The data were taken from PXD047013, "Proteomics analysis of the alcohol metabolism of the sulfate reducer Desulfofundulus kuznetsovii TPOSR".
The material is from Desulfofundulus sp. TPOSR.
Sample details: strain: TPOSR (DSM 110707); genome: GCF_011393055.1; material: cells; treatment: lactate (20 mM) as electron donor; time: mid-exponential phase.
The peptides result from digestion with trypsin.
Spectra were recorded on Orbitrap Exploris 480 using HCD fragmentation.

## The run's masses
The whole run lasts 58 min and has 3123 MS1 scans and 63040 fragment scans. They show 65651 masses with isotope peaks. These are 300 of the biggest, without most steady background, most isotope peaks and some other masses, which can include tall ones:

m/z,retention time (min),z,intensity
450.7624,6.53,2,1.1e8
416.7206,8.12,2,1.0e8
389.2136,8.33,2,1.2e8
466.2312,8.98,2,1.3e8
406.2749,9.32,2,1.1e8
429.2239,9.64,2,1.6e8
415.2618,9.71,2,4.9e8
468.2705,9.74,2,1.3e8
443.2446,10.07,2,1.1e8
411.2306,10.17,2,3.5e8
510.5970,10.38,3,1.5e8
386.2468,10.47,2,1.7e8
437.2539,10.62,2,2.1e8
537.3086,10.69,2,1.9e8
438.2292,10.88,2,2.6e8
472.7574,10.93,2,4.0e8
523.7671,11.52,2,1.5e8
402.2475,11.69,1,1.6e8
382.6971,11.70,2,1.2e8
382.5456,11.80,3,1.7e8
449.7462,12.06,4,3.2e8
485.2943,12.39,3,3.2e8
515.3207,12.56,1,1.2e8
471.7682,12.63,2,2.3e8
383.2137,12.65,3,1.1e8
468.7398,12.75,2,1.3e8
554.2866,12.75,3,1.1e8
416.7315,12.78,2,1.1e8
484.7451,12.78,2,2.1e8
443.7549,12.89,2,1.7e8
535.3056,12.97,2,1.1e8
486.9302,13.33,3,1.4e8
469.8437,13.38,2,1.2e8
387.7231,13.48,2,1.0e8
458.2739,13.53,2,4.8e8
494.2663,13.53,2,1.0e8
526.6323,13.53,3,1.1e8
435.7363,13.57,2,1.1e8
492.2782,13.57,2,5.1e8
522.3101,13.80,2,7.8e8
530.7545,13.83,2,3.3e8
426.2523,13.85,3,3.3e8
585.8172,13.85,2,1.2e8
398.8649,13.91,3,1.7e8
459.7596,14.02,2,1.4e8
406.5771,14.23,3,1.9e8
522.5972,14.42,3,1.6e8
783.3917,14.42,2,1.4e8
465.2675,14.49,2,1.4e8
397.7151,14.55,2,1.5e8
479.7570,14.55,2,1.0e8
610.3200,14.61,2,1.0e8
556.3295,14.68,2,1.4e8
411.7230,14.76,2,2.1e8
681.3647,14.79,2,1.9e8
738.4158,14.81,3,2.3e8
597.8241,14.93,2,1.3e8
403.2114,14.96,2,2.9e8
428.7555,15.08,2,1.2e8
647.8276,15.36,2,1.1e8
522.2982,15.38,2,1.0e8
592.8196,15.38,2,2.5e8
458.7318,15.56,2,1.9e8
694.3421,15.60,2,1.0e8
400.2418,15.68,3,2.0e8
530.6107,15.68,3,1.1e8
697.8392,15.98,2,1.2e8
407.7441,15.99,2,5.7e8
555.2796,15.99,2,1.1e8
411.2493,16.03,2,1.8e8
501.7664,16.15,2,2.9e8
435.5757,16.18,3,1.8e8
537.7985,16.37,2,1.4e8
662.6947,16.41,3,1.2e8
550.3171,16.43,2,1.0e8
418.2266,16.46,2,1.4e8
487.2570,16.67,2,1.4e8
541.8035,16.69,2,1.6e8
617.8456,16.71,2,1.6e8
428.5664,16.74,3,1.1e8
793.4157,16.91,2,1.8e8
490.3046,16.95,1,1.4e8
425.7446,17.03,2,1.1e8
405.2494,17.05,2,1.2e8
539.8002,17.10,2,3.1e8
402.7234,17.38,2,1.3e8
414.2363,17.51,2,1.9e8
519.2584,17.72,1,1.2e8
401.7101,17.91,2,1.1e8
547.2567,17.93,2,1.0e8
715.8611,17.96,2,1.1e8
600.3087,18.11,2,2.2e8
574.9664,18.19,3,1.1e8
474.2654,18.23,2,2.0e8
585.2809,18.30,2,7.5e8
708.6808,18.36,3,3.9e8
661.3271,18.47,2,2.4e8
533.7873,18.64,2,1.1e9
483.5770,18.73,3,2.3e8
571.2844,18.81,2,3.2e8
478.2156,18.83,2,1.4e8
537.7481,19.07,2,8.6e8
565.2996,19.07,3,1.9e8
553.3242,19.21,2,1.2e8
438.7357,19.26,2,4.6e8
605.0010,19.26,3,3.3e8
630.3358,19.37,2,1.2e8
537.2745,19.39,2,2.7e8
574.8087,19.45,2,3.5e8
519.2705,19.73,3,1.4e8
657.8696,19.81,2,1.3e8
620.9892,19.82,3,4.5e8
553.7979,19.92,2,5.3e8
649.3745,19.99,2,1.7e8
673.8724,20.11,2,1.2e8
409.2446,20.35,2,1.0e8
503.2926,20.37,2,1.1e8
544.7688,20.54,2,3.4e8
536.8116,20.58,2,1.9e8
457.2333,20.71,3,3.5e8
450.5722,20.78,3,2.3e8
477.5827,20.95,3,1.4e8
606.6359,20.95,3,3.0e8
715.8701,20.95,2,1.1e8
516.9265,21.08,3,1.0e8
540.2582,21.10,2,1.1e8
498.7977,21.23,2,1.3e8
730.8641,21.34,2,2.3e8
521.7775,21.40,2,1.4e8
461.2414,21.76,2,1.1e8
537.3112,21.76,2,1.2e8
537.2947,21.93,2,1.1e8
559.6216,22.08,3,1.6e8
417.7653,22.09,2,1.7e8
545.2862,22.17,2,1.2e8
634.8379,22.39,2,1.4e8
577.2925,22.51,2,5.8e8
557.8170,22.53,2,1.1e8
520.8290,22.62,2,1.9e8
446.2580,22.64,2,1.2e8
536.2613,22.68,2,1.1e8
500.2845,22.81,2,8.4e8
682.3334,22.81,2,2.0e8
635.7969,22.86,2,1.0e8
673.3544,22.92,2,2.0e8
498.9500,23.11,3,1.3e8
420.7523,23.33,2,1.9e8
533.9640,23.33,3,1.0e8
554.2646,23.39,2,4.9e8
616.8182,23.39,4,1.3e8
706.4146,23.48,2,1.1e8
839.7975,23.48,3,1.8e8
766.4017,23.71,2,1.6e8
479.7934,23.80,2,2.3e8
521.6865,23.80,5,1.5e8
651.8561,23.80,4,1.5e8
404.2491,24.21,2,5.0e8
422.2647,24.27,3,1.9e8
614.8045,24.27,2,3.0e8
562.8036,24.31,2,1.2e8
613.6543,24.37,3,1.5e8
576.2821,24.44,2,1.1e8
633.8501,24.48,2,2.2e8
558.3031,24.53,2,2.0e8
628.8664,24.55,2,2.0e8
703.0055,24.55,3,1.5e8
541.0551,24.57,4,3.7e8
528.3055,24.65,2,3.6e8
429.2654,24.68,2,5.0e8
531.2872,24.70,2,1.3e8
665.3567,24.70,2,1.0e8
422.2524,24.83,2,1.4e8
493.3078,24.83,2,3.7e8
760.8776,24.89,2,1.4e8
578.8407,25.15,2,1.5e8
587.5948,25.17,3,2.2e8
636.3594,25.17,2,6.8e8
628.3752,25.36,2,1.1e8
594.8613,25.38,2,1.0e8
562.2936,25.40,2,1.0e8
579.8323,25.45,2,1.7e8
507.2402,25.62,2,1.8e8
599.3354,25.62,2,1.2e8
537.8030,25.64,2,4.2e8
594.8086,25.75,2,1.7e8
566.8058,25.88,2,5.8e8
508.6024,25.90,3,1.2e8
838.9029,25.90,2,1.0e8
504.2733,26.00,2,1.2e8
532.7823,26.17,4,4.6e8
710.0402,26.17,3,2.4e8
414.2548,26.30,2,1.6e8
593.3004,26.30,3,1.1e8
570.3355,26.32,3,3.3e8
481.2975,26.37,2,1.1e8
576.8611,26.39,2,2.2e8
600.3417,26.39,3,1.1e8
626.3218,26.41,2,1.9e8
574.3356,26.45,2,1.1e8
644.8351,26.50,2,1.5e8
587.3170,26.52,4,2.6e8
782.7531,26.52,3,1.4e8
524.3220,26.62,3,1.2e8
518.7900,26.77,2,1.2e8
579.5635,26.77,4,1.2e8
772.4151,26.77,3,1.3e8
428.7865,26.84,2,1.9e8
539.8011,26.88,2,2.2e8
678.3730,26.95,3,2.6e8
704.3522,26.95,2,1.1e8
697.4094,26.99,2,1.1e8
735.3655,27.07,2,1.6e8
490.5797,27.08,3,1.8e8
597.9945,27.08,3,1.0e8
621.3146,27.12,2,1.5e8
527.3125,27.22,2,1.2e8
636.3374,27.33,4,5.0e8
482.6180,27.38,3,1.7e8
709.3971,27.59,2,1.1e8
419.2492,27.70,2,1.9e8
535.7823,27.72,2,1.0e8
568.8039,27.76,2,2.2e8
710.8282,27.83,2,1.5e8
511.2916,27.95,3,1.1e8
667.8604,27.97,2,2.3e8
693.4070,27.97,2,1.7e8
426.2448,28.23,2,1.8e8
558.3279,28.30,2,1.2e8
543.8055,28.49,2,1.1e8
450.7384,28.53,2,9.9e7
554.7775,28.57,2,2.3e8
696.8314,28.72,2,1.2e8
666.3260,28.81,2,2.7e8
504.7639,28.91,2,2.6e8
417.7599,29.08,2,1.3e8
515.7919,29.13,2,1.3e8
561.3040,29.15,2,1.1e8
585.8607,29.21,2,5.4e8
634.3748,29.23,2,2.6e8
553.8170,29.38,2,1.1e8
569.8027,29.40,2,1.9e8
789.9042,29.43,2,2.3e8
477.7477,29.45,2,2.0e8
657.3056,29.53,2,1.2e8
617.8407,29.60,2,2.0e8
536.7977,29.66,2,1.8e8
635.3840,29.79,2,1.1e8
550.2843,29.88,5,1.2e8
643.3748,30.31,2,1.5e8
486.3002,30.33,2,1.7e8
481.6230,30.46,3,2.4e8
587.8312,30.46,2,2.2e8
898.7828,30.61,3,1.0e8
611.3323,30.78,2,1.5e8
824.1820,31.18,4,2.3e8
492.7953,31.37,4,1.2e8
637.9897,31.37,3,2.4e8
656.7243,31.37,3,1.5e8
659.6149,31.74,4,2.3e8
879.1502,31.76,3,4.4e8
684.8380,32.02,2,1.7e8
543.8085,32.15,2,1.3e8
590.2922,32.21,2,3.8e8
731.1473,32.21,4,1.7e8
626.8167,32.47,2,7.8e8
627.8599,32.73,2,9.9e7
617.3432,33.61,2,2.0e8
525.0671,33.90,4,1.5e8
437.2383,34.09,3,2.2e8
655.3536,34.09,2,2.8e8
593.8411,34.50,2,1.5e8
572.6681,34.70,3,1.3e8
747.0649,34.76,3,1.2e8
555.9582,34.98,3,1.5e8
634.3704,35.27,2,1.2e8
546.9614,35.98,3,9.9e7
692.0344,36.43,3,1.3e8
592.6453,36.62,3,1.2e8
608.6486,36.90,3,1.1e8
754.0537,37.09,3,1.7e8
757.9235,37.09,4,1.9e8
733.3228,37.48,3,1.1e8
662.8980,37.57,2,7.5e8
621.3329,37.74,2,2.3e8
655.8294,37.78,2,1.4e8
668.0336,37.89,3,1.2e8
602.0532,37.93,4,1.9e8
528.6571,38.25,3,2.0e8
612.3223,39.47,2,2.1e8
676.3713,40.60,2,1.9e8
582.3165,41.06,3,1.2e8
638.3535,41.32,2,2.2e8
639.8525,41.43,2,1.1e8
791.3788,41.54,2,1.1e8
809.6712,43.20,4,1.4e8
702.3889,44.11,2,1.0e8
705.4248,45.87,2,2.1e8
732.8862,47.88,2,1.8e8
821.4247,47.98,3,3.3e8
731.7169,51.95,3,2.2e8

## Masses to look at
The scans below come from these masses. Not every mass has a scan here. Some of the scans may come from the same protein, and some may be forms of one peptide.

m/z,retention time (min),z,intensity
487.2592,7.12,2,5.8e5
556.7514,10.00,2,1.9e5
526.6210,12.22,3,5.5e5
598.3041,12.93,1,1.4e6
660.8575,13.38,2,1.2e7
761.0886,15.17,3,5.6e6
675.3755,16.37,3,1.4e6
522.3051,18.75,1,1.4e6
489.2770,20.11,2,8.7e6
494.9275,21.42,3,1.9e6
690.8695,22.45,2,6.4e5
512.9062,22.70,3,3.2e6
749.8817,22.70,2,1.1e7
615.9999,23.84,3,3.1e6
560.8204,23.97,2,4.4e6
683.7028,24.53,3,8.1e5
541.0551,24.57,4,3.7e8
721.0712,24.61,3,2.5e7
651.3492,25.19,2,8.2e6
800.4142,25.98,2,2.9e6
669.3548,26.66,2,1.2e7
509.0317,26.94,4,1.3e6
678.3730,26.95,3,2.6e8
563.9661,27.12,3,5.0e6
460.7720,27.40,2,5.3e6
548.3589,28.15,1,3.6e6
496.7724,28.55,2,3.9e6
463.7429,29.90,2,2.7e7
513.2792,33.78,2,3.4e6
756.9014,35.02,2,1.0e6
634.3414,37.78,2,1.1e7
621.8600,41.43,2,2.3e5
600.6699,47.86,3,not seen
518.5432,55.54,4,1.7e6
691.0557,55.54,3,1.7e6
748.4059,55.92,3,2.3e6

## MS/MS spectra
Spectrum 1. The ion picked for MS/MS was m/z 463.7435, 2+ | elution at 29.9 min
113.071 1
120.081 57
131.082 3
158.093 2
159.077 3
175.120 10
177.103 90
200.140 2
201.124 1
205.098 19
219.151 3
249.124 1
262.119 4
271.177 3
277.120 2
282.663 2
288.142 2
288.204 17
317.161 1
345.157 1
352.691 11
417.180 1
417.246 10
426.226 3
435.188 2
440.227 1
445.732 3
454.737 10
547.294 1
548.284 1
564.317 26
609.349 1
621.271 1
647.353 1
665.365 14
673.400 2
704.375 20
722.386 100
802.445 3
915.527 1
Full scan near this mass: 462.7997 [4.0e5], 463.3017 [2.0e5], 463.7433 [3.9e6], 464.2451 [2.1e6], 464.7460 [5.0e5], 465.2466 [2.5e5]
Plausible peptides:
#1 GFGTFEIR (confidence 99%)
Fragment assignments: 120.081 -> F immonium | 131.082 -> int GT-CO | 158.093 -> y1-NH3 | 159.077 -> int GT | 175.120 -> y1 | 177.103 -> a2 | 205.098 -> b2 | 249.124 -> int TF | 262.119 -> b3 | 271.177 -> y2-NH3 | 277.120 -> int FE | 282.663 -> y4^2+ | 288.204 -> y2 | 345.157 -> b4-H2O | 352.691 -> y6-H2O^2+ | 417.246 -> y3 | 426.226 -> y7-H2O^2+ | 435.188 -> int GTFE | 454.737 -> precursor-H2O^2+ | 547.294 -> y4-NH3 | 564.317 -> y4 | 621.271 -> b6-H2O | 647.353 -> y5-H2O | 665.365 -> y5 | 704.375 -> y6-H2O | 722.386 -> y6

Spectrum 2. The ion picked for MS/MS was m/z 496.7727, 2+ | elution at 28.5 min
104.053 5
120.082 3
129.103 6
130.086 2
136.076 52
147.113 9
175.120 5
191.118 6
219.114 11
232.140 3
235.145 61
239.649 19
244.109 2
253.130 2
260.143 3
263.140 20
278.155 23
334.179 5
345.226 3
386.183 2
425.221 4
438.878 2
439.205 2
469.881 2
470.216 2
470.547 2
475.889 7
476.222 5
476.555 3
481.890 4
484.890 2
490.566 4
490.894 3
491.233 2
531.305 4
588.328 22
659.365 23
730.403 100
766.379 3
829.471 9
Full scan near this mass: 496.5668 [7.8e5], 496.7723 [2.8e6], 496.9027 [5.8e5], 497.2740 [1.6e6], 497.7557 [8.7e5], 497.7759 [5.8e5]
Plausible peptides:
#1 YVAAGWLGR (confidence 99%)
Fragment assignments: 136.076 -> Y immonium | 175.120 -> y1 | 232.140 -> y2 | 235.145 -> a2 | 244.109 -> int GW | 263.140 -> b2 | 334.179 -> b3 | 345.226 -> y3 | 386.183 -> int AAGW | 531.305 -> y4 | 588.328 -> y5 | 659.365 -> y6 | 730.403 -> y7 | 829.471 -> y8

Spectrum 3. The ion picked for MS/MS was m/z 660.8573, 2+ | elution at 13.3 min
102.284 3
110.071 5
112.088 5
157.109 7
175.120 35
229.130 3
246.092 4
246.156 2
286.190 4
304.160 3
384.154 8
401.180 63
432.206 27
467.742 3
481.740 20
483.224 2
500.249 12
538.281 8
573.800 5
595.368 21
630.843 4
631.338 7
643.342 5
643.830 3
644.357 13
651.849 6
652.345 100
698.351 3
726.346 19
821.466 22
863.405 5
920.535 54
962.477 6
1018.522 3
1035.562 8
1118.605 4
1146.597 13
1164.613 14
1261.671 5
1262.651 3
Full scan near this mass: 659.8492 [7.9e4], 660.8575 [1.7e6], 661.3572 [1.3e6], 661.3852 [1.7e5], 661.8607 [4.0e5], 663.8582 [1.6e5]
Plausible peptides:
#1 REDVPEHVIAR (confidence 99%)
Fragment assignments: 110.071 -> H immonium | 112.088 -> R-NH3 immonium | 157.109 -> y1-H2O | 175.120 -> y1 | 229.130 -> y2-NH3 | 246.156 -> y2 | 384.154 -> b3-NH3 | 401.180 -> b3 | 432.206 -> b7^2+ | 481.740 -> b8^2+ | 483.224 -> b4-NH3 | 500.249 -> b4 | 538.281 -> b9^2+ | 573.800 -> b10^2+ | 595.368 -> y5 | 651.849 -> precursor-H2O^2+ | 652.345 -> precursor-NH3^2+ | 698.351 -> a6 | 726.346 -> b6 | 821.466 -> y7 | 863.405 -> b7 | 920.535 -> y8 | 962.477 -> b8 | 1035.562 -> y9 | 1118.605 -> a10 | 1146.597 -> b10 | 1164.613 -> y10

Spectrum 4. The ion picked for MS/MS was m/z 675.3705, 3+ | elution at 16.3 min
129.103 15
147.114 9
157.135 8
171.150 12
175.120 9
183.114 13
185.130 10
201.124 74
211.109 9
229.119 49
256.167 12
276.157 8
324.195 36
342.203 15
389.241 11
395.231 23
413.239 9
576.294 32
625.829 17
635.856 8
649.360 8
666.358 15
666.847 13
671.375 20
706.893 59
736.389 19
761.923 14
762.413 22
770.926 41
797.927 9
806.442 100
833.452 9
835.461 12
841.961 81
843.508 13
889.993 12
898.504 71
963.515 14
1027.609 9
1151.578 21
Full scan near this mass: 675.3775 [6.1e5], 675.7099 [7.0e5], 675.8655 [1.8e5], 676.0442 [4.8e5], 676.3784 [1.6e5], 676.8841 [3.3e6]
Plausible peptides:
#1 EVLAAQAANEGKPEKVIEK (confidence 90%)
Fragment assignments: 129.103 -> y1-H2O | 147.114 -> y1 | 157.135 -> int LA-CO | 185.130 -> int LA | 201.124 -> a2 | 211.109 -> b2-H2O | 229.119 -> b2 | 256.167 -> int LAA | 276.157 -> y2 | 324.195 -> b3-H2O | 342.203 -> b3 | 389.241 -> y3 | 395.231 -> b4-H2O | 413.239 -> b4 | 635.856 -> y11^2+ | 671.375 -> y12^2+ | 706.893 -> y13^2+ | 761.923 -> y14-H2O^2+ | 762.413 -> y14-NH3^2+ | 770.926 -> y14^2+ | 797.927 -> y15-NH3^2+ | 806.442 -> y15^2+ | 833.452 -> y16-NH3^2+ | 841.961 -> y16^2+ | 889.993 -> y17-NH3^2+ | 898.504 -> y17^2+ | 1027.609 -> y9

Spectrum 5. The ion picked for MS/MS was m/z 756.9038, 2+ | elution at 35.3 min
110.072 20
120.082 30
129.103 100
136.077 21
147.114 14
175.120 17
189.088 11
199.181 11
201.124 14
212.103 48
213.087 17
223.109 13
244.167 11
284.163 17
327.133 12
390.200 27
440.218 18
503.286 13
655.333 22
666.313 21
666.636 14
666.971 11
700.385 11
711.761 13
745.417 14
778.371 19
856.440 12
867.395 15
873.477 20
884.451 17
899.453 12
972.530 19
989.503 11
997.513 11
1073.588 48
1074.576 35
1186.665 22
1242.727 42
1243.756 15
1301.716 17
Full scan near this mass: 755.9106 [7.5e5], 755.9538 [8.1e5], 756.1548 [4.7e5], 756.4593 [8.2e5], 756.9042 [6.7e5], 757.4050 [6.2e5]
Plausible peptides:
#1 NPDITVQELLNEK (confidence 99%)
Fragment assignments: 129.103 -> y1-H2O | 147.114 -> y1 | 212.103 -> b2 | 327.133 -> b3 | 390.200 -> y3 | 440.218 -> b4 | 503.286 -> y4 | 745.417 -> y6 | 856.440 -> y7-NH3 | 873.477 -> y7 | 972.530 -> y8 | 1073.588 -> y9 | 1186.665 -> y10 | 1301.716 -> y11

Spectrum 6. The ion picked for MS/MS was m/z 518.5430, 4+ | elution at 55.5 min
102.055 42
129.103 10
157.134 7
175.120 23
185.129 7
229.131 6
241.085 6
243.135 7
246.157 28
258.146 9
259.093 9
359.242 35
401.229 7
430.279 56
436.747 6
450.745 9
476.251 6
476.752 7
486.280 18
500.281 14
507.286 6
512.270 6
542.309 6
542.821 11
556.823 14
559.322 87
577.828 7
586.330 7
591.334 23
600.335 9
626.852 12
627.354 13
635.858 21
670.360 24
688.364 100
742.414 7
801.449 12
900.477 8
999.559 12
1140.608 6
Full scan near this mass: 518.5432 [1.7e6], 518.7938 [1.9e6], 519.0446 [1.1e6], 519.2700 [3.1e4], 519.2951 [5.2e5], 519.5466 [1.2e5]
Plausible peptides:
#1 KDAEKAVSAVLSAIEEALAR (confidence 99%)
Fragment assignments: 102.055 -> E immonium | 157.134 -> int AI-CO | 175.120 -> y1 | 185.129 -> int AI | 229.131 -> y2-NH3 | 241.085 -> int EE-H2O | 243.135 -> int IE | 246.157 -> y2 | 258.146 -> int EK | 259.093 -> int EE | 359.242 -> y3 | 401.229 -> y7^2+ | 430.279 -> y4 | 436.747 -> y8^2+ | 450.745 -> b9^2+ | 500.281 -> b10^2+ | 556.823 -> b11^2+ | 559.322 -> y5 | 577.828 -> y11-NH3^2+ | 591.334 -> b12-H2O^2+ | 600.335 -> b12^2+ | 626.852 -> b13-H2O^2+ | 627.354 -> b13-H2O^2+ iso1 | 635.858 -> b13^2+ | 670.360 -> y6-H2O | 688.364 -> y6 | 742.414 -> b7 | 801.449 -> y7 | 900.477 -> b9 | 999.559 -> b10

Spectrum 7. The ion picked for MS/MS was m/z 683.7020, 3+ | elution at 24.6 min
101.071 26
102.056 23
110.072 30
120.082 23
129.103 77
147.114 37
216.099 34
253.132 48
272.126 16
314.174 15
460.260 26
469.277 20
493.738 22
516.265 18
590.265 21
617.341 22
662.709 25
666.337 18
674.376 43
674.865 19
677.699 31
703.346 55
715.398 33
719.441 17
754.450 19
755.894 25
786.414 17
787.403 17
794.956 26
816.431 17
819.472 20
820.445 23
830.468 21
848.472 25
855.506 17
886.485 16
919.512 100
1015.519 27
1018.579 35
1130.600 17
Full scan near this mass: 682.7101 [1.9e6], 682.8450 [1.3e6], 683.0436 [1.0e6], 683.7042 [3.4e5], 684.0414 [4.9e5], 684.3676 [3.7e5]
Plausible peptides:
#1 M[Oxidation]NKAELISQVAEKTELTK (confidence 99%)
Fragment assignments: 101.071 -> Q immonium | 102.056 -> E immonium | 129.103 -> y1-H2O | 147.114 -> y1 | 216.099 -> int SQ | 314.174 -> int AEL | 460.260 -> y8^2+ | 516.265 -> b9^2+ | 590.265 -> b5 | 617.341 -> y11^2+ | 677.699 -> precursor-H2O^3+ | 703.346 -> b6 | 719.441 -> y6 | 794.956 -> y14^2+ | 816.431 -> b7 | 830.468 -> y15^2+ | 848.472 -> y7 | 919.512 -> y8 | 1018.579 -> y9 | 1130.600 -> b10

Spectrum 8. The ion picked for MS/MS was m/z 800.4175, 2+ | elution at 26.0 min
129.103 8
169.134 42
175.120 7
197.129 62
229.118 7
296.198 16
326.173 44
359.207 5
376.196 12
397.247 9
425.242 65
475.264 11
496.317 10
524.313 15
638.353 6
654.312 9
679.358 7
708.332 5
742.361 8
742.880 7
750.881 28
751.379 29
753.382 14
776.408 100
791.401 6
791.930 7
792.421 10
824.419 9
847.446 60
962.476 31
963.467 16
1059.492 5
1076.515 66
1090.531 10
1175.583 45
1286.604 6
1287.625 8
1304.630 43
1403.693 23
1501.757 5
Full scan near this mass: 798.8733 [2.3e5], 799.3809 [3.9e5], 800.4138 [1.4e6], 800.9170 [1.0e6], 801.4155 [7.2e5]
Plausible peptides:
#1 VPVEVNDAPGFVSNR (confidence 99%)
Fragment assignments: 169.134 -> a2 | 175.120 -> y1 | 197.129 -> b2 | 229.118 -> int VE | 296.198 -> b3 | 326.173 -> int PVE | 376.196 -> y3 | 397.247 -> a4 | 425.242 -> b4 | 475.264 -> y4 | 496.317 -> a5 | 524.313 -> b5 | 638.353 -> b6 | 654.312 -> int PVEVND | 679.358 -> y6 | 742.361 -> y14-NH3^2+ | 750.881 -> y14^2+ | 751.379 -> y14^2+ iso1 | 753.382 -> b7 | 776.408 -> y7 | 791.401 -> precursor-H2O^2+ | 824.419 -> b8 | 847.446 -> y8 | 962.476 -> y9 | 1059.492 -> y10-NH3 | 1076.515 -> y10 | 1175.583 -> y11 | 1304.630 -> y12 | 1403.693 -> y13

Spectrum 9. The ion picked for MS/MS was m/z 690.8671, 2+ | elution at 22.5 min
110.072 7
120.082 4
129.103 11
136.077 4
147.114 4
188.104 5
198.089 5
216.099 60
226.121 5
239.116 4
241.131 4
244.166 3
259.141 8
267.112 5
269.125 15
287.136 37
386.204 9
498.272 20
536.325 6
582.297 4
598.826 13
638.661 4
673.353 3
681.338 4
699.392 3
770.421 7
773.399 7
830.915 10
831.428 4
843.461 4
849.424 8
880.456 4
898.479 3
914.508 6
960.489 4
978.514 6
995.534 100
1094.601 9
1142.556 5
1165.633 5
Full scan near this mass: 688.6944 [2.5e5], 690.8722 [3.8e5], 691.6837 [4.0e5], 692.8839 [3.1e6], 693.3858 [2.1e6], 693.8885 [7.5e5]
Plausible peptides: no reliable match

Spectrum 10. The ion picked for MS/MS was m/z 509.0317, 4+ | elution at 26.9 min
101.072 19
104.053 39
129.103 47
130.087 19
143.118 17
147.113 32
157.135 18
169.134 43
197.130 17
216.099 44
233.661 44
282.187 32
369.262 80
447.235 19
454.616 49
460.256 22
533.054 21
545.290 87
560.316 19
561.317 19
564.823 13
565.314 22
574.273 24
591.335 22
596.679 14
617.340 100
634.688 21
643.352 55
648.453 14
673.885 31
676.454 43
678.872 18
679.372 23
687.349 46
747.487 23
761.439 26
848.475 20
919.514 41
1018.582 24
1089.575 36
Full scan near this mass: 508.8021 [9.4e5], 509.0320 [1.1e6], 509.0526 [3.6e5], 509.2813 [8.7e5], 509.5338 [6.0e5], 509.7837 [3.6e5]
Against scan 7, the neutral mass is about 15.99 Da lighter. Shared peaks include that scan's y1, y7, y8, y8^2+, y9 and y11^2+. Moved by the same mass: scan 7's b5 to 574.273, b6 to 687.349.
Plausible peptides:
#1 MNKAELISQVAEKTELTK (confidence 99%)
Fragment assignments: 101.072 -> Q immonium | 104.053 -> M immonium | 129.103 -> y1-H2O | 130.087 -> y1-NH3 | 147.113 -> y1 | 460.256 -> y8^2+ | 564.823 -> y10-H2O^2+ | 565.314 -> y10-NH3^2+ | 574.273 -> b5 | 591.335 -> y5 | 596.679 -> y16^3+ | 617.340 -> y11^2+ | 634.688 -> y17^3+ | 673.885 -> y12^2+ | 687.349 -> b6 | 848.475 -> y7 | 919.514 -> y8 | 1018.582 -> y9

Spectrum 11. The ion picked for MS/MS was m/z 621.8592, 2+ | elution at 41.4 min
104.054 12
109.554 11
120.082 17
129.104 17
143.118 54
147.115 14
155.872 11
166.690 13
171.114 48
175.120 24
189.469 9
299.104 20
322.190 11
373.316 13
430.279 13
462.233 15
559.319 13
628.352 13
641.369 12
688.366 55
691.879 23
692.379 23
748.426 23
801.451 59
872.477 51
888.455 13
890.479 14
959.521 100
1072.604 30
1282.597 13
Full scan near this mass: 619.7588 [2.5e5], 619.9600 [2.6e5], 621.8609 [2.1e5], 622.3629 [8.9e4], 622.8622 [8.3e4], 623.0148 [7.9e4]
Relative to scan 6, this peptide measures about 828.44 Da lighter. Recurring here: scan 6's y1, y4, y5, y6 and y7. Moved by the same mass: scan 6's b10 to 171.114 (b2 here).
Plausible peptides:
#1 AVLSAIEEALAR (confidence 99%)
Fragment assignments: 143.118 -> a2 | 171.114 -> b2 | 175.120 -> y1 | 430.279 -> y4 | 559.319 -> y5 | 688.366 -> y6 | 801.451 -> y7 | 959.521 -> y9 | 1072.604 -> y10

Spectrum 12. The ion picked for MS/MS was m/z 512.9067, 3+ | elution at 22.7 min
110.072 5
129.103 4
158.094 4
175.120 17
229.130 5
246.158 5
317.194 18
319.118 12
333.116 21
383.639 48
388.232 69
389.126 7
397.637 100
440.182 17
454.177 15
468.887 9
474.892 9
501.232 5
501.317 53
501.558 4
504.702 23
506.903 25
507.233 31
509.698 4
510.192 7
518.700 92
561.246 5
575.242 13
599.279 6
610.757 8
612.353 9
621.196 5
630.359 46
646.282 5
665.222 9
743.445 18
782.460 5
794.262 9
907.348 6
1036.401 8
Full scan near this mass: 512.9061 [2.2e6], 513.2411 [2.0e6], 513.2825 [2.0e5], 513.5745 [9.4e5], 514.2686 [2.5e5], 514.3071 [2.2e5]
Plausible peptides:
#1 NPQTGEEIEIAAAR, carrying a calcium ion in place of two protons (+37.947 Da) at an undetermined site (confidence 85%)
#2 other (confidence 15%)
Fragment assignments: 158.094 -> y1-NH3 | 175.120 -> y1 | 229.130 -> y2-NH3 | 246.158 -> y2 | 317.194 -> y3 | 388.232 -> y4 | 474.892 -> y13^3+ | 501.317 -> y5 | 506.903 -> precursor-H2O^3+ | 507.233 -> precursor-NH3^3+ | 599.279 -> y11^2+ | 612.353 -> y6-H2O | 630.359 -> y6 | 665.222 -> b6 | 743.445 -> y7 | 794.262 -> b7 | 907.348 -> b8 | 1036.401 -> b9

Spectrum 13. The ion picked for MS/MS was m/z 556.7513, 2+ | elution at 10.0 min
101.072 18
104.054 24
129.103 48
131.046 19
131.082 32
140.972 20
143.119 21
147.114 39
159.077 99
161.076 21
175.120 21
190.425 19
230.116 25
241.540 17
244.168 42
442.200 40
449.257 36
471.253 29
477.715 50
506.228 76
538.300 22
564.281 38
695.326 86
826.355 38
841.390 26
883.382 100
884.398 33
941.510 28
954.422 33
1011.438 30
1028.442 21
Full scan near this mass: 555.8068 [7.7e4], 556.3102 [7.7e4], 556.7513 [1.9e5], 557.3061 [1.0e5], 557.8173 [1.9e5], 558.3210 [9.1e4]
Plausible peptides:
#1 TGAGMMDC[Propionamide]KK (confidence 99%)
Fragment assignments: 104.054 -> M immonium | 129.103 -> y1-H2O | 131.082 -> a2 | 147.114 -> y1 | 159.077 -> b2 | 230.116 -> b3 | 442.200 -> y7^2+ | 449.257 -> y3 | 477.715 -> y8^2+ | 506.228 -> y9^2+ | 564.281 -> y4 | 695.326 -> y5 | 826.355 -> y6 | 883.382 -> y7 | 954.422 -> y8 | 1011.438 -> y9

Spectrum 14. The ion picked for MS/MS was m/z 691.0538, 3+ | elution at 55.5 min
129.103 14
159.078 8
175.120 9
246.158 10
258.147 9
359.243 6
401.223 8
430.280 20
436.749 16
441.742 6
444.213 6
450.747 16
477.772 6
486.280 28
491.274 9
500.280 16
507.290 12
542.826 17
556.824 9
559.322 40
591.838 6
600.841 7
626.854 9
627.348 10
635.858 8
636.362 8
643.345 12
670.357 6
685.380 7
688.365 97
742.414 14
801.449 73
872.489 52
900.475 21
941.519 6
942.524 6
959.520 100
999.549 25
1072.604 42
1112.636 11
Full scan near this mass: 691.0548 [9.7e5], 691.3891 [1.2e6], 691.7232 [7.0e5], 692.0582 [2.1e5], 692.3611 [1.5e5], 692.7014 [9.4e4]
Same neutral mass as scan 6, in a different charge state and at about the same time. Shared peaks include that scan's y1, y2, y3, y4, y5, y6, y7 and y8^2+.
Plausible peptides:
#1 KDAEKAVSAVLSAIEEALAR (confidence 99%)
Fragment assignments: 159.078 -> int SA | 175.120 -> y1 | 246.158 -> y2 | 258.147 -> int EK | 359.243 -> y3 | 430.280 -> y4 | 436.749 -> y8^2+ | 441.742 -> b9-H2O^2+ | 444.213 -> b4 | 450.747 -> b9^2+ | 491.274 -> b10-H2O^2+ | 500.280 -> b10^2+ | 556.824 -> b11^2+ | 559.322 -> y5 | 626.854 -> b13-H2O^2+ | 627.348 -> b13-NH3^2+ | 635.858 -> b13^2+ | 636.362 -> b13^2+ iso1 | 643.345 -> b6 | 670.357 -> y6-H2O | 685.380 -> precursor-NH3^3+ | 688.365 -> y6 | 742.414 -> b7 | 801.449 -> y7 | 872.489 -> y8 | 900.475 -> b9 | 941.519 -> y9-H2O | 942.524 -> y9-H2O iso1 | 959.520 -> y9 | 999.549 -> b10 | 1072.604 -> y10 | 1112.636 -> b11

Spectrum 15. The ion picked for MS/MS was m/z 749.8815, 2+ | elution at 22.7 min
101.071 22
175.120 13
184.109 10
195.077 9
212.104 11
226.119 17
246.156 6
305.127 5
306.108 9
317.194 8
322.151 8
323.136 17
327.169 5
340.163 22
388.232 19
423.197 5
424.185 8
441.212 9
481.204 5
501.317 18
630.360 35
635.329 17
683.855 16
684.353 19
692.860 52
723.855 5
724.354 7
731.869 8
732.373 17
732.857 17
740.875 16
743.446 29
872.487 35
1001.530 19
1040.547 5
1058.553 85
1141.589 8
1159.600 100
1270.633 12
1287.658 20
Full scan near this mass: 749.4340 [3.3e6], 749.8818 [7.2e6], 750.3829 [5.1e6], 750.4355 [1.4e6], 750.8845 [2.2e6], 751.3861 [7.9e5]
Compared with scan 12, this peptide measures about 37.95 Da lighter. Shared peaks include that scan's y1, y2, y3, y4, y5, y6 and y7.
Plausible peptides:
#1 NPQTGEEIEIAAAR (confidence 99%)
Fragment assignments: 101.071 -> Q immonium | 175.120 -> y1 | 184.109 -> a2 | 195.077 -> b2-NH3 | 212.104 -> b2 | 226.119 -> int PQ | 246.156 -> y2 | 317.194 -> y3 | 322.151 -> b3-H2O | 323.136 -> b3-NH3 | 327.169 -> int PQT | 340.163 -> b3 | 388.232 -> y4 | 423.197 -> b4-H2O | 424.185 -> b4-NH3 | 441.212 -> b4 | 481.204 -> b5-NH3 | 501.317 -> y5 | 630.360 -> y6 | 635.329 -> y12-H2O^2+ | 683.855 -> y13-H2O^2+ | 684.353 -> y13-NH3^2+ | 692.860 -> y13^2+ | 740.875 -> precursor-H2O^2+ | 743.446 -> y7 | 872.487 -> y8 | 1001.530 -> y9 | 1040.547 -> y10-H2O | 1058.553 -> y10 | 1141.589 -> y11-H2O | 1159.600 -> y11 | 1270.633 -> y12-NH3 | 1287.658 -> y12

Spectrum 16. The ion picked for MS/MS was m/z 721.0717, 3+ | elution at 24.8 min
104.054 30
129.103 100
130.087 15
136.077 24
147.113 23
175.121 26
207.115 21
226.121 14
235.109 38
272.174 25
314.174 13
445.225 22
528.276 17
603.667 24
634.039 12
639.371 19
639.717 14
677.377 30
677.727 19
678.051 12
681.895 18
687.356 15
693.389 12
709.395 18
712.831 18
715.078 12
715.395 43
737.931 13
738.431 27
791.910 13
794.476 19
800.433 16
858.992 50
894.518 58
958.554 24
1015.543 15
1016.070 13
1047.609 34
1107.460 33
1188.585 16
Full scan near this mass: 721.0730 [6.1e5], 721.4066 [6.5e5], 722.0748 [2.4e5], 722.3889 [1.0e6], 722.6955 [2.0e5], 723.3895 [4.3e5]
Against scan 10, the neutral mass is about 128.10 Da heavier. The peaks in common include scan 10's b6 and y1. Moved by the same mass, divided by the ion's charge: that scan's y8 to 1047.609 (y9 here), y12^2+ to 737.931 (y13^2+ here).
Plausible peptides:
#1 MNKAELISQVAEKTELTKK (confidence 99%)
Fragment assignments: 104.054 -> M immonium | 129.103 -> y1-H2O | 130.087 -> y1-NH3 | 147.113 -> y1 | 314.174 -> int AEL | 445.225 -> b4 | 687.356 -> b6 | 715.078 -> precursor-H2O^3+ | 715.395 -> precursor-NH3^3+ | 737.931 -> y13^2+ | 794.476 -> y14^2+ | 800.433 -> b7 | 858.992 -> y15^2+ | 894.518 -> y16^2+ | 958.554 -> y17^2+ | 1015.543 -> b9 | 1047.609 -> y9

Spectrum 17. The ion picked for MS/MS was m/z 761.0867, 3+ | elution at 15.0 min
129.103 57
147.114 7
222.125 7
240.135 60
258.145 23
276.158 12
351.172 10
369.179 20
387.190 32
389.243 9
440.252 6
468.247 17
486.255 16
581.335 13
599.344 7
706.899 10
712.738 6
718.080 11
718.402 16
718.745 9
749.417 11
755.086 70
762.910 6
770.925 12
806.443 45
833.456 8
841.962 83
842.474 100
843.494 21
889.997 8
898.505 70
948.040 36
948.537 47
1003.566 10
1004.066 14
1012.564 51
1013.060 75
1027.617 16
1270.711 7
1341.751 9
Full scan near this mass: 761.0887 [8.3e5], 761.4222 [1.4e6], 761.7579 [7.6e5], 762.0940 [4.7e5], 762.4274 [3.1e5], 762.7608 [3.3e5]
Against scan 4, the neutral mass is about 257.15 Da heavier. The peaks in common include that scan's y2, y3, y9, y13^2+, y14^2+, y15^2+, y16^2+ and y17^2+. Shifted by that mass: that scan's b2 to 486.255 (b4 here), b3 to 599.344 (b5 here).
Plausible peptides:
#1 EKEVLAAQAANEGKPEKVIEK (confidence 99%)
Fragment assignments: 129.103 -> y1-H2O | 147.114 -> y1 | 240.135 -> b2-H2O | 258.145 -> b2 | 276.158 -> y2 | 369.179 -> b3-H2O | 387.190 -> b3 | 389.243 -> y3 | 468.247 -> b4-H2O | 486.255 -> b4 | 581.335 -> b5-H2O | 599.344 -> b5 | 706.899 -> y13^2+ | 718.080 -> y20^3+ | 755.086 -> precursor-H2O^3+ | 770.925 -> y14^2+ | 806.443 -> y15^2+ | 833.456 -> y16-NH3^2+ | 841.962 -> y16^2+ | 889.997 -> y17-NH3^2+ | 898.505 -> y17^2+ | 948.040 -> y18^2+ | 948.537 -> y18^2+ iso1 | 1003.566 -> b19^2+ | 1004.066 -> b19^2+ iso1 | 1012.564 -> y19^2+ | 1013.060 -> y19^2+ iso1 | 1027.617 -> y9 | 1270.711 -> y11 | 1341.751 -> y12

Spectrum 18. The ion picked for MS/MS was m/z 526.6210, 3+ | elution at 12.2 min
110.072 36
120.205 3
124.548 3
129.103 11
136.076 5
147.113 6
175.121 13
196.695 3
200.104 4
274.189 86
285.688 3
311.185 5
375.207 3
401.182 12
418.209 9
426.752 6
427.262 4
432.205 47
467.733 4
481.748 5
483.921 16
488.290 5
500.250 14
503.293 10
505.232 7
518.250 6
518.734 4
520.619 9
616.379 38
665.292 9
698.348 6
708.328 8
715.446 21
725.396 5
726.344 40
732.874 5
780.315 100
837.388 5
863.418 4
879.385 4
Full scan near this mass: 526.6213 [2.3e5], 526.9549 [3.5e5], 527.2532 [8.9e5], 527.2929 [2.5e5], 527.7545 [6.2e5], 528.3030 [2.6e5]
Relative to scan 3, this peptide measures about 257.14 Da heavier. Shared peaks include scan 3's b3, b4, b6, b7 and b7^2+. Shifted by that mass: that scan's y2 to 503.293 (y4 here).
Plausible peptides:
#1 REDVPEHVIAREK (confidence 99%)
Fragment assignments: 110.072 -> H immonium | 129.103 -> y1-H2O | 147.113 -> y1 | 401.182 -> b3 | 426.752 -> y7^2+ | 432.205 -> b7^2+ | 500.250 -> b4 | 503.293 -> y4 | 520.619 -> precursor-H2O^3+ | 616.379 -> y5 | 698.348 -> a6 | 708.328 -> b6-H2O | 715.446 -> y6 | 726.344 -> b6 | 863.418 -> b7

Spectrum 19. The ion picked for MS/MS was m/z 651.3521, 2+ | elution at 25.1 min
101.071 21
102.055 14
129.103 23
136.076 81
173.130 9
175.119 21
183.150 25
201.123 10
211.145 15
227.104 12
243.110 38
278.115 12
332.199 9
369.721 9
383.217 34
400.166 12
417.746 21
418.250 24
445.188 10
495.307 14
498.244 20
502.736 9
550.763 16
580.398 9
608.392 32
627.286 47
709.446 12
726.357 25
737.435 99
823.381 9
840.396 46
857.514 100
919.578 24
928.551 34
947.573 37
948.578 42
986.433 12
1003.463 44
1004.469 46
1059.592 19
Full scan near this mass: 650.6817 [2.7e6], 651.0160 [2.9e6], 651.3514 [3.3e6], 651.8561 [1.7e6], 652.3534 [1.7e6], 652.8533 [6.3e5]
Plausible peptides: no reliable match

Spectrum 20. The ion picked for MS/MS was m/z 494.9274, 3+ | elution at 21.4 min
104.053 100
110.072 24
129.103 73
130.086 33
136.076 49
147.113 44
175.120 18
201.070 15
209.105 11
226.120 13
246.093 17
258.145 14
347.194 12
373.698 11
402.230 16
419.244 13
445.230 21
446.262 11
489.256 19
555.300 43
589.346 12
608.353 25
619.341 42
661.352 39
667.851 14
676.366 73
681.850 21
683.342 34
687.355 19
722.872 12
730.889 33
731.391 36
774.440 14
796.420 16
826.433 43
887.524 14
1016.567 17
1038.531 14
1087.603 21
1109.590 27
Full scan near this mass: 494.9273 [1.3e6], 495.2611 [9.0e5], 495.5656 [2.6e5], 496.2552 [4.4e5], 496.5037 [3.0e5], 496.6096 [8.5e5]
Compared with scan 16, this peptide measures about 678.43 Da lighter. Recurring here: scan 16's b4 and y1. Shifted by that mass, divided by the ion's charge: scan 16's y16^2+ to 555.300 (y10^2+ here), y17^2+ to 619.341 (y11^2+ here).
Plausible peptides:
#1 MNKAELISQVAEK + a sodium ion in place of a proton (+21.982 Da) (site open) (confidence 90%)
Fragment assignments: 104.053 -> M immonium | 129.103 -> y1-H2O | 130.086 -> y1-NH3 | 147.113 -> y1 | 246.093 -> b2 | 258.145 -> y2-H2O | 347.194 -> y3 | 445.230 -> b4 | 446.262 -> y4 | 489.256 -> precursor-NH3^3+ | 555.300 -> y10^2+ | 619.341 -> y11^2+ | 661.352 -> y6 | 667.851 -> y12-NH3^2+ | 676.366 -> y12^2+ | 774.440 -> y7 | 887.524 -> y8 | 1038.531 -> y9 | 1109.590 -> y10

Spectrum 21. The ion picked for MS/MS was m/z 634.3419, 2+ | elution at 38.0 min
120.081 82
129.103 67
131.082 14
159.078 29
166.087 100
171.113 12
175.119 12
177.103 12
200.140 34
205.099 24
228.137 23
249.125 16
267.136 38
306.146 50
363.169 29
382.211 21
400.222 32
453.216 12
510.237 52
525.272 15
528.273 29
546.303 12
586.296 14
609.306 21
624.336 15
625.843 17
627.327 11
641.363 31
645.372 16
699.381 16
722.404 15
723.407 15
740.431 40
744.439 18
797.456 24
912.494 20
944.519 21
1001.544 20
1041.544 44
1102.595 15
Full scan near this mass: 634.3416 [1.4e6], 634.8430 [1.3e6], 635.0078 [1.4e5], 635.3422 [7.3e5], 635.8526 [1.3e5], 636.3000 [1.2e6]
Plausible peptides:
#1 GDKVQLVGFGTF (confidence 99%)
Fragment assignments: 120.081 -> F immonium | 131.082 -> int GT-CO | 159.078 -> int GT | 166.087 -> y1 | 177.103 -> int GF-CO | 200.140 -> int VQ-CO | 205.099 -> int GF | 228.137 -> int VQ | 249.125 -> y2-H2O | 267.136 -> y2 | 306.146 -> y3-H2O | 363.169 -> int GFGT | 382.211 -> b4-H2O | 400.222 -> b4 | 453.216 -> y4-H2O | 510.237 -> y5-H2O | 528.273 -> b5 | 609.306 -> y6-H2O | 624.336 -> b6-NH3 | 641.363 -> b6 | 723.407 -> b7-NH3 | 740.431 -> b7 | 797.456 -> b8 | 944.519 -> b9 | 1001.544 -> b10 | 1102.595 -> b11

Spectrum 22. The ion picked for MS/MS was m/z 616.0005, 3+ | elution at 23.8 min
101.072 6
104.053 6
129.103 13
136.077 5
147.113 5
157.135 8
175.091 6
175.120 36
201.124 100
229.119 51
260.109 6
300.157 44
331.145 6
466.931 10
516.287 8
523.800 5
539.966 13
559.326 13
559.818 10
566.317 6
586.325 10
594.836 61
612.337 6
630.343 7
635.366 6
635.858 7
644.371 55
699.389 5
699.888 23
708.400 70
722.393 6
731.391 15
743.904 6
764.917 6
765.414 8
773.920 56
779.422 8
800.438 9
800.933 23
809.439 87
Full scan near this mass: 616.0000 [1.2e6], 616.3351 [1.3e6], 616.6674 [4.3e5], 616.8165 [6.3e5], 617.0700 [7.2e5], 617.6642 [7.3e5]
Plausible peptides:
#1 DIAMQVAAARPEYVRR (confidence 99%)
Fragment assignments: 101.072 -> Q immonium | 104.053 -> M immonium | 136.077 -> Y immonium | 175.120 -> y1 | 201.124 -> a2 | 229.119 -> b2 | 260.109 -> int MQ | 300.157 -> b3 | 331.145 -> int AMQ | 523.800 -> y8^2+ | 586.325 -> y10-NH3^2+ | 594.836 -> y10^2+ | 635.366 -> y11-H2O^2+ | 635.858 -> y11-NH3^2+ | 644.371 -> y11^2+ | 699.389 -> y12-H2O^2+ | 699.888 -> y12-NH3^2+ | 708.400 -> y12^2+ | 722.393 -> y5 | 764.917 -> y13-H2O^2+ | 765.414 -> y13-NH3^2+ | 773.920 -> y13^2+ | 800.438 -> y14-H2O^2+ | 800.933 -> y14-NH3^2+ | 809.439 -> y14^2+

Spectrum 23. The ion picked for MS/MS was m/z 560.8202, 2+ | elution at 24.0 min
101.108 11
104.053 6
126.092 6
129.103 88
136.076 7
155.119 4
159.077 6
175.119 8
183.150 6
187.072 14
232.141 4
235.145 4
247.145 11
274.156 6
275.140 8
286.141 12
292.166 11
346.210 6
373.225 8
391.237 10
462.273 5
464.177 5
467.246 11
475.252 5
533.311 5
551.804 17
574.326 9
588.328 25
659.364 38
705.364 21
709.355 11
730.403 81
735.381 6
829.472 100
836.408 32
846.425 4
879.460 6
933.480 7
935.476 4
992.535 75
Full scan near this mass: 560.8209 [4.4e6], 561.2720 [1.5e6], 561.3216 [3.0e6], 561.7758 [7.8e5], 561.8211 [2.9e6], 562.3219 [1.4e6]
Relative to scan 2, the neutral mass is about 128.10 Da heavier. The peaks in common include scan 2's y1, y2, y5, y6, y7 and y8. Shifted by that mass: scan 2's b2 to 391.237 (b3 here), b3 to 462.273 (b4 here).
Plausible peptides:
#1 KYVAAGWLGR (confidence 99%)
Fragment assignments: 101.108 -> a1 | 136.076 -> Y immonium | 175.119 -> y1 | 232.141 -> y2 | 274.156 -> b2-H2O | 275.140 -> b2-NH3 | 292.166 -> b2 | 373.225 -> b3-H2O | 391.237 -> b3 | 462.273 -> b4 | 533.311 -> b5 | 588.328 -> y5 | 659.364 -> y6 | 730.403 -> y7 | 829.472 -> y8 | 992.535 -> y9
Apparently also in the isolation window: DAVMMVEAGAK, charge 2, m/z 561.27; its peaks: 187.072 -> b2 | 286.141 -> b3 | 346.210 -> y4 | 475.252 -> y5 | 574.326 -> y6 | 705.364 -> y7 | 836.408 -> y8 | 935.476 -> y9

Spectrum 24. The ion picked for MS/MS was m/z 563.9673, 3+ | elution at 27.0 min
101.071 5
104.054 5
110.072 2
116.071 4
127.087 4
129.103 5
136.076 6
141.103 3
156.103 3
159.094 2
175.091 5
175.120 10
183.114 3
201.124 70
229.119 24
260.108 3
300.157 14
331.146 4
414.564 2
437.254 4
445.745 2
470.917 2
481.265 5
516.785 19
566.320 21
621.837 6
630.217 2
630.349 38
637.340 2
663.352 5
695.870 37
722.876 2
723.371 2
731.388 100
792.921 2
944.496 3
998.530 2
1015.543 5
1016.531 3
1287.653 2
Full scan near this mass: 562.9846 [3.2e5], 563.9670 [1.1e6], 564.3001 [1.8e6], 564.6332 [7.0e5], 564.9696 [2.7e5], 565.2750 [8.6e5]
Compared with scan 22, the neutral mass is about 156.10 Da lighter. Recurring here: scan 22's b2, b3 and y1. Shifted by that mass, divided by the ion's charge: scan 22's y8^2+ to 445.745 (y7^2+ here), y10^2+ to 516.785 (y9^2+ here), y11^2+ to 566.320 (y10^2+ here), y12^2+ to 630.349 (y11^2+ here), y13^2+ to 695.870 (y12^2+ here).
Plausible peptides:
#1 DIAMQVAAARPEYVR (confidence 99%)
Fragment assignments: 101.071 -> Q immonium | 104.054 -> M immonium | 136.076 -> Y immonium | 175.120 -> y1 | 201.124 -> a2 | 229.119 -> b2 | 260.108 -> int MQ | 300.157 -> b3 | 331.146 -> int AMQ | 437.254 -> y3 | 445.745 -> y7^2+ | 481.265 -> y8^2+ | 516.785 -> y9^2+ | 566.320 -> y10^2+ | 621.837 -> y11-NH3^2+ | 630.349 -> y11^2+ | 663.352 -> y5 | 695.870 -> y12^2+ | 722.876 -> y13-NH3^2+ | 731.388 -> y13^2+ | 944.496 -> y8-NH3 | 1015.543 -> y9-NH3

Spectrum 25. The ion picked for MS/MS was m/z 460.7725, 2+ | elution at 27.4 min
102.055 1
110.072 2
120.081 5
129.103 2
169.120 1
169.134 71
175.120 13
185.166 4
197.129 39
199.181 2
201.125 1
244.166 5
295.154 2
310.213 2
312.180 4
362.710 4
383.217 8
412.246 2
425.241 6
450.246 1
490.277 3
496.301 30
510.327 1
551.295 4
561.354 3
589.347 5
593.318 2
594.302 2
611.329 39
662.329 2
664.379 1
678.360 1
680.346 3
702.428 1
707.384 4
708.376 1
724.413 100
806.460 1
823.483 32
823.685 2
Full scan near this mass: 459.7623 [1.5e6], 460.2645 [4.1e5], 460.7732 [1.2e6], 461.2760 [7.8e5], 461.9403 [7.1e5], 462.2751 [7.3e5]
Plausible peptides:
#1 PVIDLAHR (confidence 99%)
Fragment assignments: 110.072 -> H immonium | 169.134 -> a2 | 175.120 -> y1 | 197.129 -> b2 | 295.154 -> y2-NH3 | 310.213 -> b3 | 312.180 -> y2 | 362.710 -> y6^2+ | 383.217 -> y3 | 412.246 -> y7^2+ | 425.241 -> b4 | 496.301 -> y4 | 593.318 -> y5-H2O | 594.302 -> y5-NH3 | 611.329 -> y5 | 707.384 -> y6-NH3 | 724.413 -> y6 | 806.460 -> y7-NH3 | 823.483 -> y7

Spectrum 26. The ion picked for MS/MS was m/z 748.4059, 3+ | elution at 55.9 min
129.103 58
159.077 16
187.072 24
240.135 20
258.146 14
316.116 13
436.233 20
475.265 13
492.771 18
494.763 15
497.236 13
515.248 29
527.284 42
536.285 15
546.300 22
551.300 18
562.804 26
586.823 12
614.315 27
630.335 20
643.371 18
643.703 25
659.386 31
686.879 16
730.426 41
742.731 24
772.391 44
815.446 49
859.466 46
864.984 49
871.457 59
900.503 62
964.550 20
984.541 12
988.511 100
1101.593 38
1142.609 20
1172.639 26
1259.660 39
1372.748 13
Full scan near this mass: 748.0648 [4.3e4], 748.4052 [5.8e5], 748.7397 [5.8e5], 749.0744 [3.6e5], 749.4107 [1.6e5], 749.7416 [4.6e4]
Plausible peptides:
#1 DAEKAVSAVLSAIEEALARGDK (confidence 99%)
Fragment assignments: 129.103 -> y1-H2O | 159.077 -> a2 | 187.072 -> b2 | 240.135 -> int EK-H2O | 258.146 -> int EK | 316.116 -> b3 | 436.233 -> b9^2+ | 475.265 -> y4 | 492.771 -> b10^2+ | 494.763 -> y9^2+ | 497.236 -> b5-H2O | 515.248 -> b5 | 527.284 -> b11-H2O^2+ | 536.285 -> b11^2+ | 546.300 -> y5 | 551.300 -> y10^2+ | 562.804 -> b12-H2O^2+ | 586.823 -> y11^2+ | 614.315 -> b6 | 630.335 -> y12^2+ | 643.371 -> y19^3+ | 643.703 -> y19^3+ iso1 | 659.386 -> y6 | 686.879 -> y13^2+ | 730.426 -> y7 | 742.731 -> precursor-NH3^3+ | 772.391 -> b8 | 815.446 -> y16^2+ | 859.466 -> y8 | 864.984 -> y17^2+ | 871.457 -> b9 | 900.503 -> y18^2+ | 964.550 -> y19^2+ | 984.541 -> b10 | 988.511 -> y9 | 1101.593 -> y10 | 1142.609 -> b12 | 1172.639 -> y11 | 1259.660 -> y12 | 1372.748 -> y13

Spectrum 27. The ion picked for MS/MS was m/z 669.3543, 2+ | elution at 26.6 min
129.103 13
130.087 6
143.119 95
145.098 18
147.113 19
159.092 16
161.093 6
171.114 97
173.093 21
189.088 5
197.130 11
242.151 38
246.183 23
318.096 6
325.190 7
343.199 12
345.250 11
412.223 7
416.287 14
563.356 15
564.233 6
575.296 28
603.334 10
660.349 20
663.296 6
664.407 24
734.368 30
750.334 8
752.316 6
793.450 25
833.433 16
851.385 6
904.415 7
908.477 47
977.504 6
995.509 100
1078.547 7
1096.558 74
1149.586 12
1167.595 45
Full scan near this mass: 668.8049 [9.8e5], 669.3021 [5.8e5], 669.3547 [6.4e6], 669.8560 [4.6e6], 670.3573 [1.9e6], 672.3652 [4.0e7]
Plausible peptides:
#1 GLATSDETFAVVK (confidence 99%)
Fragment assignments: 129.103 -> y1-H2O | 130.087 -> y1-NH3 | 143.119 -> a2 | 145.098 -> int AT-CO | 147.113 -> y1 | 161.093 -> int TS-CO | 171.114 -> b2 | 173.093 -> int AT | 189.088 -> int TS | 242.151 -> b3 | 246.183 -> y2 | 325.190 -> b4-H2O | 343.199 -> b4 | 345.250 -> y3 | 412.223 -> b5-H2O | 416.287 -> y4 | 563.356 -> y5 | 575.296 -> y11-H2O^2+ | 660.349 -> precursor-H2O^2+ | 664.407 -> y6 | 793.450 -> y7 | 904.415 -> b9-H2O | 908.477 -> y8 | 977.504 -> y9-H2O | 995.509 -> y9 | 1078.547 -> y10-H2O | 1096.558 -> y10 | 1149.586 -> y11-H2O | 1167.595 -> y11

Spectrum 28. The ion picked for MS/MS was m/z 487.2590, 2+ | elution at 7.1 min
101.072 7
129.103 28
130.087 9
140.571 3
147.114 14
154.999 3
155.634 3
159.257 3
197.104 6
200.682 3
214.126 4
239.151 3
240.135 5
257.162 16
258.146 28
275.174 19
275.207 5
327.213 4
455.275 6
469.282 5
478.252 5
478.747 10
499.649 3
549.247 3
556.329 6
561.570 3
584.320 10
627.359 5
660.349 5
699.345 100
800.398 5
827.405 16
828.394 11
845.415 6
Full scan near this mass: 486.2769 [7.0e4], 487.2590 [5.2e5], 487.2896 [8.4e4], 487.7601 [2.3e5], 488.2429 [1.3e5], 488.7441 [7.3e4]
Plausible peptides:
#1 GRLQEDQK (confidence 99%)
Fragment assignments: 101.072 -> Q immonium | 129.103 -> y1-H2O | 130.087 -> y1-NH3 | 147.114 -> y1 | 197.104 -> b2-NH3 | 257.162 -> y2-H2O | 258.146 -> y2-NH3 | 275.174 -> y2 | 327.213 -> b3 | 455.275 -> b4 | 478.252 -> precursor-H2O^2+ | 478.747 -> precursor-NH3^2+ | 584.320 -> b5 | 699.345 -> b6 | 827.405 -> b7

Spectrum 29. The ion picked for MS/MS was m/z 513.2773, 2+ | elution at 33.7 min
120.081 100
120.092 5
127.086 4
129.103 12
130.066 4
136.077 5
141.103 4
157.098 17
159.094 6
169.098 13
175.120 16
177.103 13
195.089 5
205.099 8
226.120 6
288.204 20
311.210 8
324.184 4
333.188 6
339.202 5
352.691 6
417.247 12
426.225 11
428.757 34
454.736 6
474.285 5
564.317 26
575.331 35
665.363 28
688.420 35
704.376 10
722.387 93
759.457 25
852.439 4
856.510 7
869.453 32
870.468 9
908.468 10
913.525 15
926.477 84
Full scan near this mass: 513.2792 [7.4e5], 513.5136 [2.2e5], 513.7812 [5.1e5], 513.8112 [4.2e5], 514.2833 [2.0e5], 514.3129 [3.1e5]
Compared with scan 1, the neutral mass is about 99.07 Da heavier. Shared peaks include that scan's y1, y2, y3, y4, y5 and y6.
Plausible peptides:
#1 VGFGTFEIR (confidence 99%)
Fragment assignments: 120.081 -> F immonium | 129.103 -> a2 | 157.098 -> b2 | 175.120 -> y1 | 177.103 -> int GF-CO | 205.099 -> int GF | 288.204 -> y2 | 324.184 -> y5-H2O^2+ | 333.188 -> y5^2+ | 352.691 -> y6-H2O^2+ | 417.247 -> y3 | 426.225 -> y7-H2O^2+ | 454.736 -> y8-H2O^2+ | 564.317 -> y4 | 665.363 -> y5 | 704.376 -> y6-H2O | 722.387 -> y6 | 869.453 -> y7 | 908.468 -> y8-H2O | 926.477 -> y8

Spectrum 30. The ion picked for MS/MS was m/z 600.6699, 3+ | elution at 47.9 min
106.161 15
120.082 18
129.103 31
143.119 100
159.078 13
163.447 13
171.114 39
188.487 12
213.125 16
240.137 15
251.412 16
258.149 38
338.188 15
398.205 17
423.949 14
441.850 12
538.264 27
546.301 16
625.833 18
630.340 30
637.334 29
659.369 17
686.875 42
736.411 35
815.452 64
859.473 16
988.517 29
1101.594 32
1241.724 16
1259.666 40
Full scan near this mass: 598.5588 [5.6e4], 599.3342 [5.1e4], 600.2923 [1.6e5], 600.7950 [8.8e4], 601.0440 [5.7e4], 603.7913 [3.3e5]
Compared with scan 26, this peptide measures about 443.21 Da lighter. Recurring here: that scan's y5, y8, y9, y10, y12, y12^2+, y13^2+ and y16^2+.
Plausible peptides:
#1 AVSAVLSAIEEALARGDK (confidence 99%)
Fragment assignments: 129.103 -> y1-H2O | 143.119 -> a2 | 159.078 -> int SA | 171.114 -> b2 | 240.137 -> b3-H2O | 258.149 -> b3 | 546.301 -> y5 | 630.340 -> y12^2+ | 686.875 -> y13^2+ | 736.411 -> y14^2+ | 815.452 -> y16^2+ | 859.473 -> y8 | 988.517 -> y9 | 1101.594 -> y10 | 1259.666 -> y12

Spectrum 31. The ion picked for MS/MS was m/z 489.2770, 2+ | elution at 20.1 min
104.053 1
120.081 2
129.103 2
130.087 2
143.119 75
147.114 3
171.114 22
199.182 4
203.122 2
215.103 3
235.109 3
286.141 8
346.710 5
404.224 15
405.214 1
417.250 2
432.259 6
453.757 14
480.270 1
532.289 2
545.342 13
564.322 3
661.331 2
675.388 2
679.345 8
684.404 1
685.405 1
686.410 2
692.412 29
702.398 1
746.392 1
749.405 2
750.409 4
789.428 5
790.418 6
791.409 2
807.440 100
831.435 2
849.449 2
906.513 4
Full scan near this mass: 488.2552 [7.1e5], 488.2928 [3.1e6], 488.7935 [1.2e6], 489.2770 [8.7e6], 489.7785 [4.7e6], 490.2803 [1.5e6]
Plausible peptides:
#1 AVDFLREK (confidence 99%)
Fragment assignments: 120.081 -> F immonium | 129.103 -> y1-H2O | 130.087 -> y1-NH3 | 143.119 -> a2 | 147.114 -> y1 | 171.114 -> b2 | 215.103 -> int VD | 286.141 -> b3 | 346.710 -> y5^2+ | 404.224 -> y6^2+ | 432.259 -> y3 | 453.757 -> y7^2+ | 480.270 -> precursor-H2O^2+ | 532.289 -> int DFLR | 545.342 -> y4 | 675.388 -> y5-NH3 | 692.412 -> y5 | 702.398 -> b6 | 789.428 -> y6-H2O | 790.418 -> y6-NH3 | 807.440 -> y6 | 831.435 -> b7 | 906.513 -> y7

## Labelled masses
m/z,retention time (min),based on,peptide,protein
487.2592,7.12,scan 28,GRLQEDQK,3-hydroxybutyryl-CoA dehydrogenase (A0A1M6KEN2)
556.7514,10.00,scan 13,TGAGMMDC[Propionamide]KK,tsf
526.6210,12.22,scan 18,REDVPEHVIAREK,tsf
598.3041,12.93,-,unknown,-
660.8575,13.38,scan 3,REDVPEHVIAR,tsf
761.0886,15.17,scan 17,EKEVLAAQAANEGKPEKVIEK,tsf
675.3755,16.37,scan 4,EVLAAQAANEGKPEKVIEK,tsf
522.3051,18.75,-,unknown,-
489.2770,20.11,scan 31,AVDFLREK,tsf
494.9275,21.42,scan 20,MNKAELISQVAEK + a sodium ion in place of a proton (+21.982 Da) (site open),DNA-binding protein HU-beta (A0A1M6DV52)
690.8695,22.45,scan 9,unknown,-
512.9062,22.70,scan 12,"NPQTGEEIEIAAAR plus a calcium ion in place of two protons (+37.947 Da), site not determined",DNA-binding protein HU-beta (A0A1M6DV52)
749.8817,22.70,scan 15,NPQTGEEIEIAAAR,DNA-binding protein HU-beta (A0A1M6DV52)
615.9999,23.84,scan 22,DIAMQVAAARPEYVRR,tsf
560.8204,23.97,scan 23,KYVAAGWLGR,3-hydroxybutyryl-CoA dehydrogenase (A0A1M6KEN2)
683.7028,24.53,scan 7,M[Oxidation]NKAELISQVAEKTELTK,DNA-binding protein HU-beta (A0A1M6DV52)
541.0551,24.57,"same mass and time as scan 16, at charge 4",MNKAELISQVAEKTELTKK,DNA-binding protein HU-beta (A0A1M6DV52)
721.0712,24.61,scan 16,MNKAELISQVAEKTELTKK,DNA-binding protein HU-beta (A0A1M6DV52)
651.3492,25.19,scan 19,unknown,-
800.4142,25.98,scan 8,VPVEVNDAPGFVSNR,3-hydroxybutyryl-CoA dehydrogenase (A0A1M6KEN2)
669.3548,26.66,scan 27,GLATSDETFAVVK,3-hydroxybutyryl-CoA dehydrogenase (A0A1M6KEN2)
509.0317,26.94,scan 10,MNKAELISQVAEKTELTK,DNA-binding protein HU-beta (A0A1M6DV52)
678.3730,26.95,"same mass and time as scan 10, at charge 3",MNKAELISQVAEKTELTK,DNA-binding protein HU-beta (A0A1M6DV52)
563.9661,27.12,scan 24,DIAMQVAAARPEYVR,tsf
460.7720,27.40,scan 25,PVIDLAHR,CheW protein (A0A1M6K151)
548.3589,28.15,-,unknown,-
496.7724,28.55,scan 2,YVAAGWLGR,3-hydroxybutyryl-CoA dehydrogenase (A0A1M6KEN2)
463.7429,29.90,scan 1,GFGTFEIR,DNA-binding protein HU-beta (A0A1M6DV52)
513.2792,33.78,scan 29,VGFGTFEIR,DNA-binding protein HU-beta (A0A1M6DV52)
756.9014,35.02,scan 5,NPDITVQELLNEK,tsf
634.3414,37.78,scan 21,GDKVQLVGFGTF,DNA-binding protein HU-beta (A0A1M6DV52)
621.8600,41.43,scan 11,AVLSAIEEALAR,DNA-binding protein HU-beta (A0A1M6DV52)
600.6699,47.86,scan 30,AVSAVLSAIEEALARGDK,DNA-binding protein HU-beta (A0A1M6DV52)
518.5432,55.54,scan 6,KDAEKAVSAVLSAIEEALAR,DNA-binding protein HU-beta (A0A1M6DV52)
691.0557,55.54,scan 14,KDAEKAVSAVLSAIEEALAR,DNA-binding protein HU-beta (A0A1M6DV52)
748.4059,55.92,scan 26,DAEKAVSAVLSAIEEALARGDK,DNA-binding protein HU-beta (A0A1M6DV52)

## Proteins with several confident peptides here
- Scans 1, 6, 7, 10, 11, 12, 14, 15, 16, 20, 21, 26, 29 and 30: 11 peptides of DNA-binding protein HU-beta (SAMN02745219_01013, A0A1M6DV52, Desulfofundulus thermosubterraneus). These scans cover residues 1-53 and 62-75 of its 92 residues.
- Scans 2, 8, 23, 27 and 28: 5 peptides of 3-hydroxybutyryl-CoA dehydrogenase (SAMN02745219_02856, A0A1M6KEN2, Desulfofundulus thermosubterraneus). These scans cover residues 57-64, 156-168, 177-191 and 264-273 of its 284 residues.
- Scans 3, 4, 5, 13, 17, 18, 22, 24 and 31: 9 peptides of Elongation factor Ts (tsf, A0A1M6B2X9, Desulfofundulus thermosubterraneus). These scans cover residues 16-25, 37-44, 97-143 and 166-178 of its 217 residues.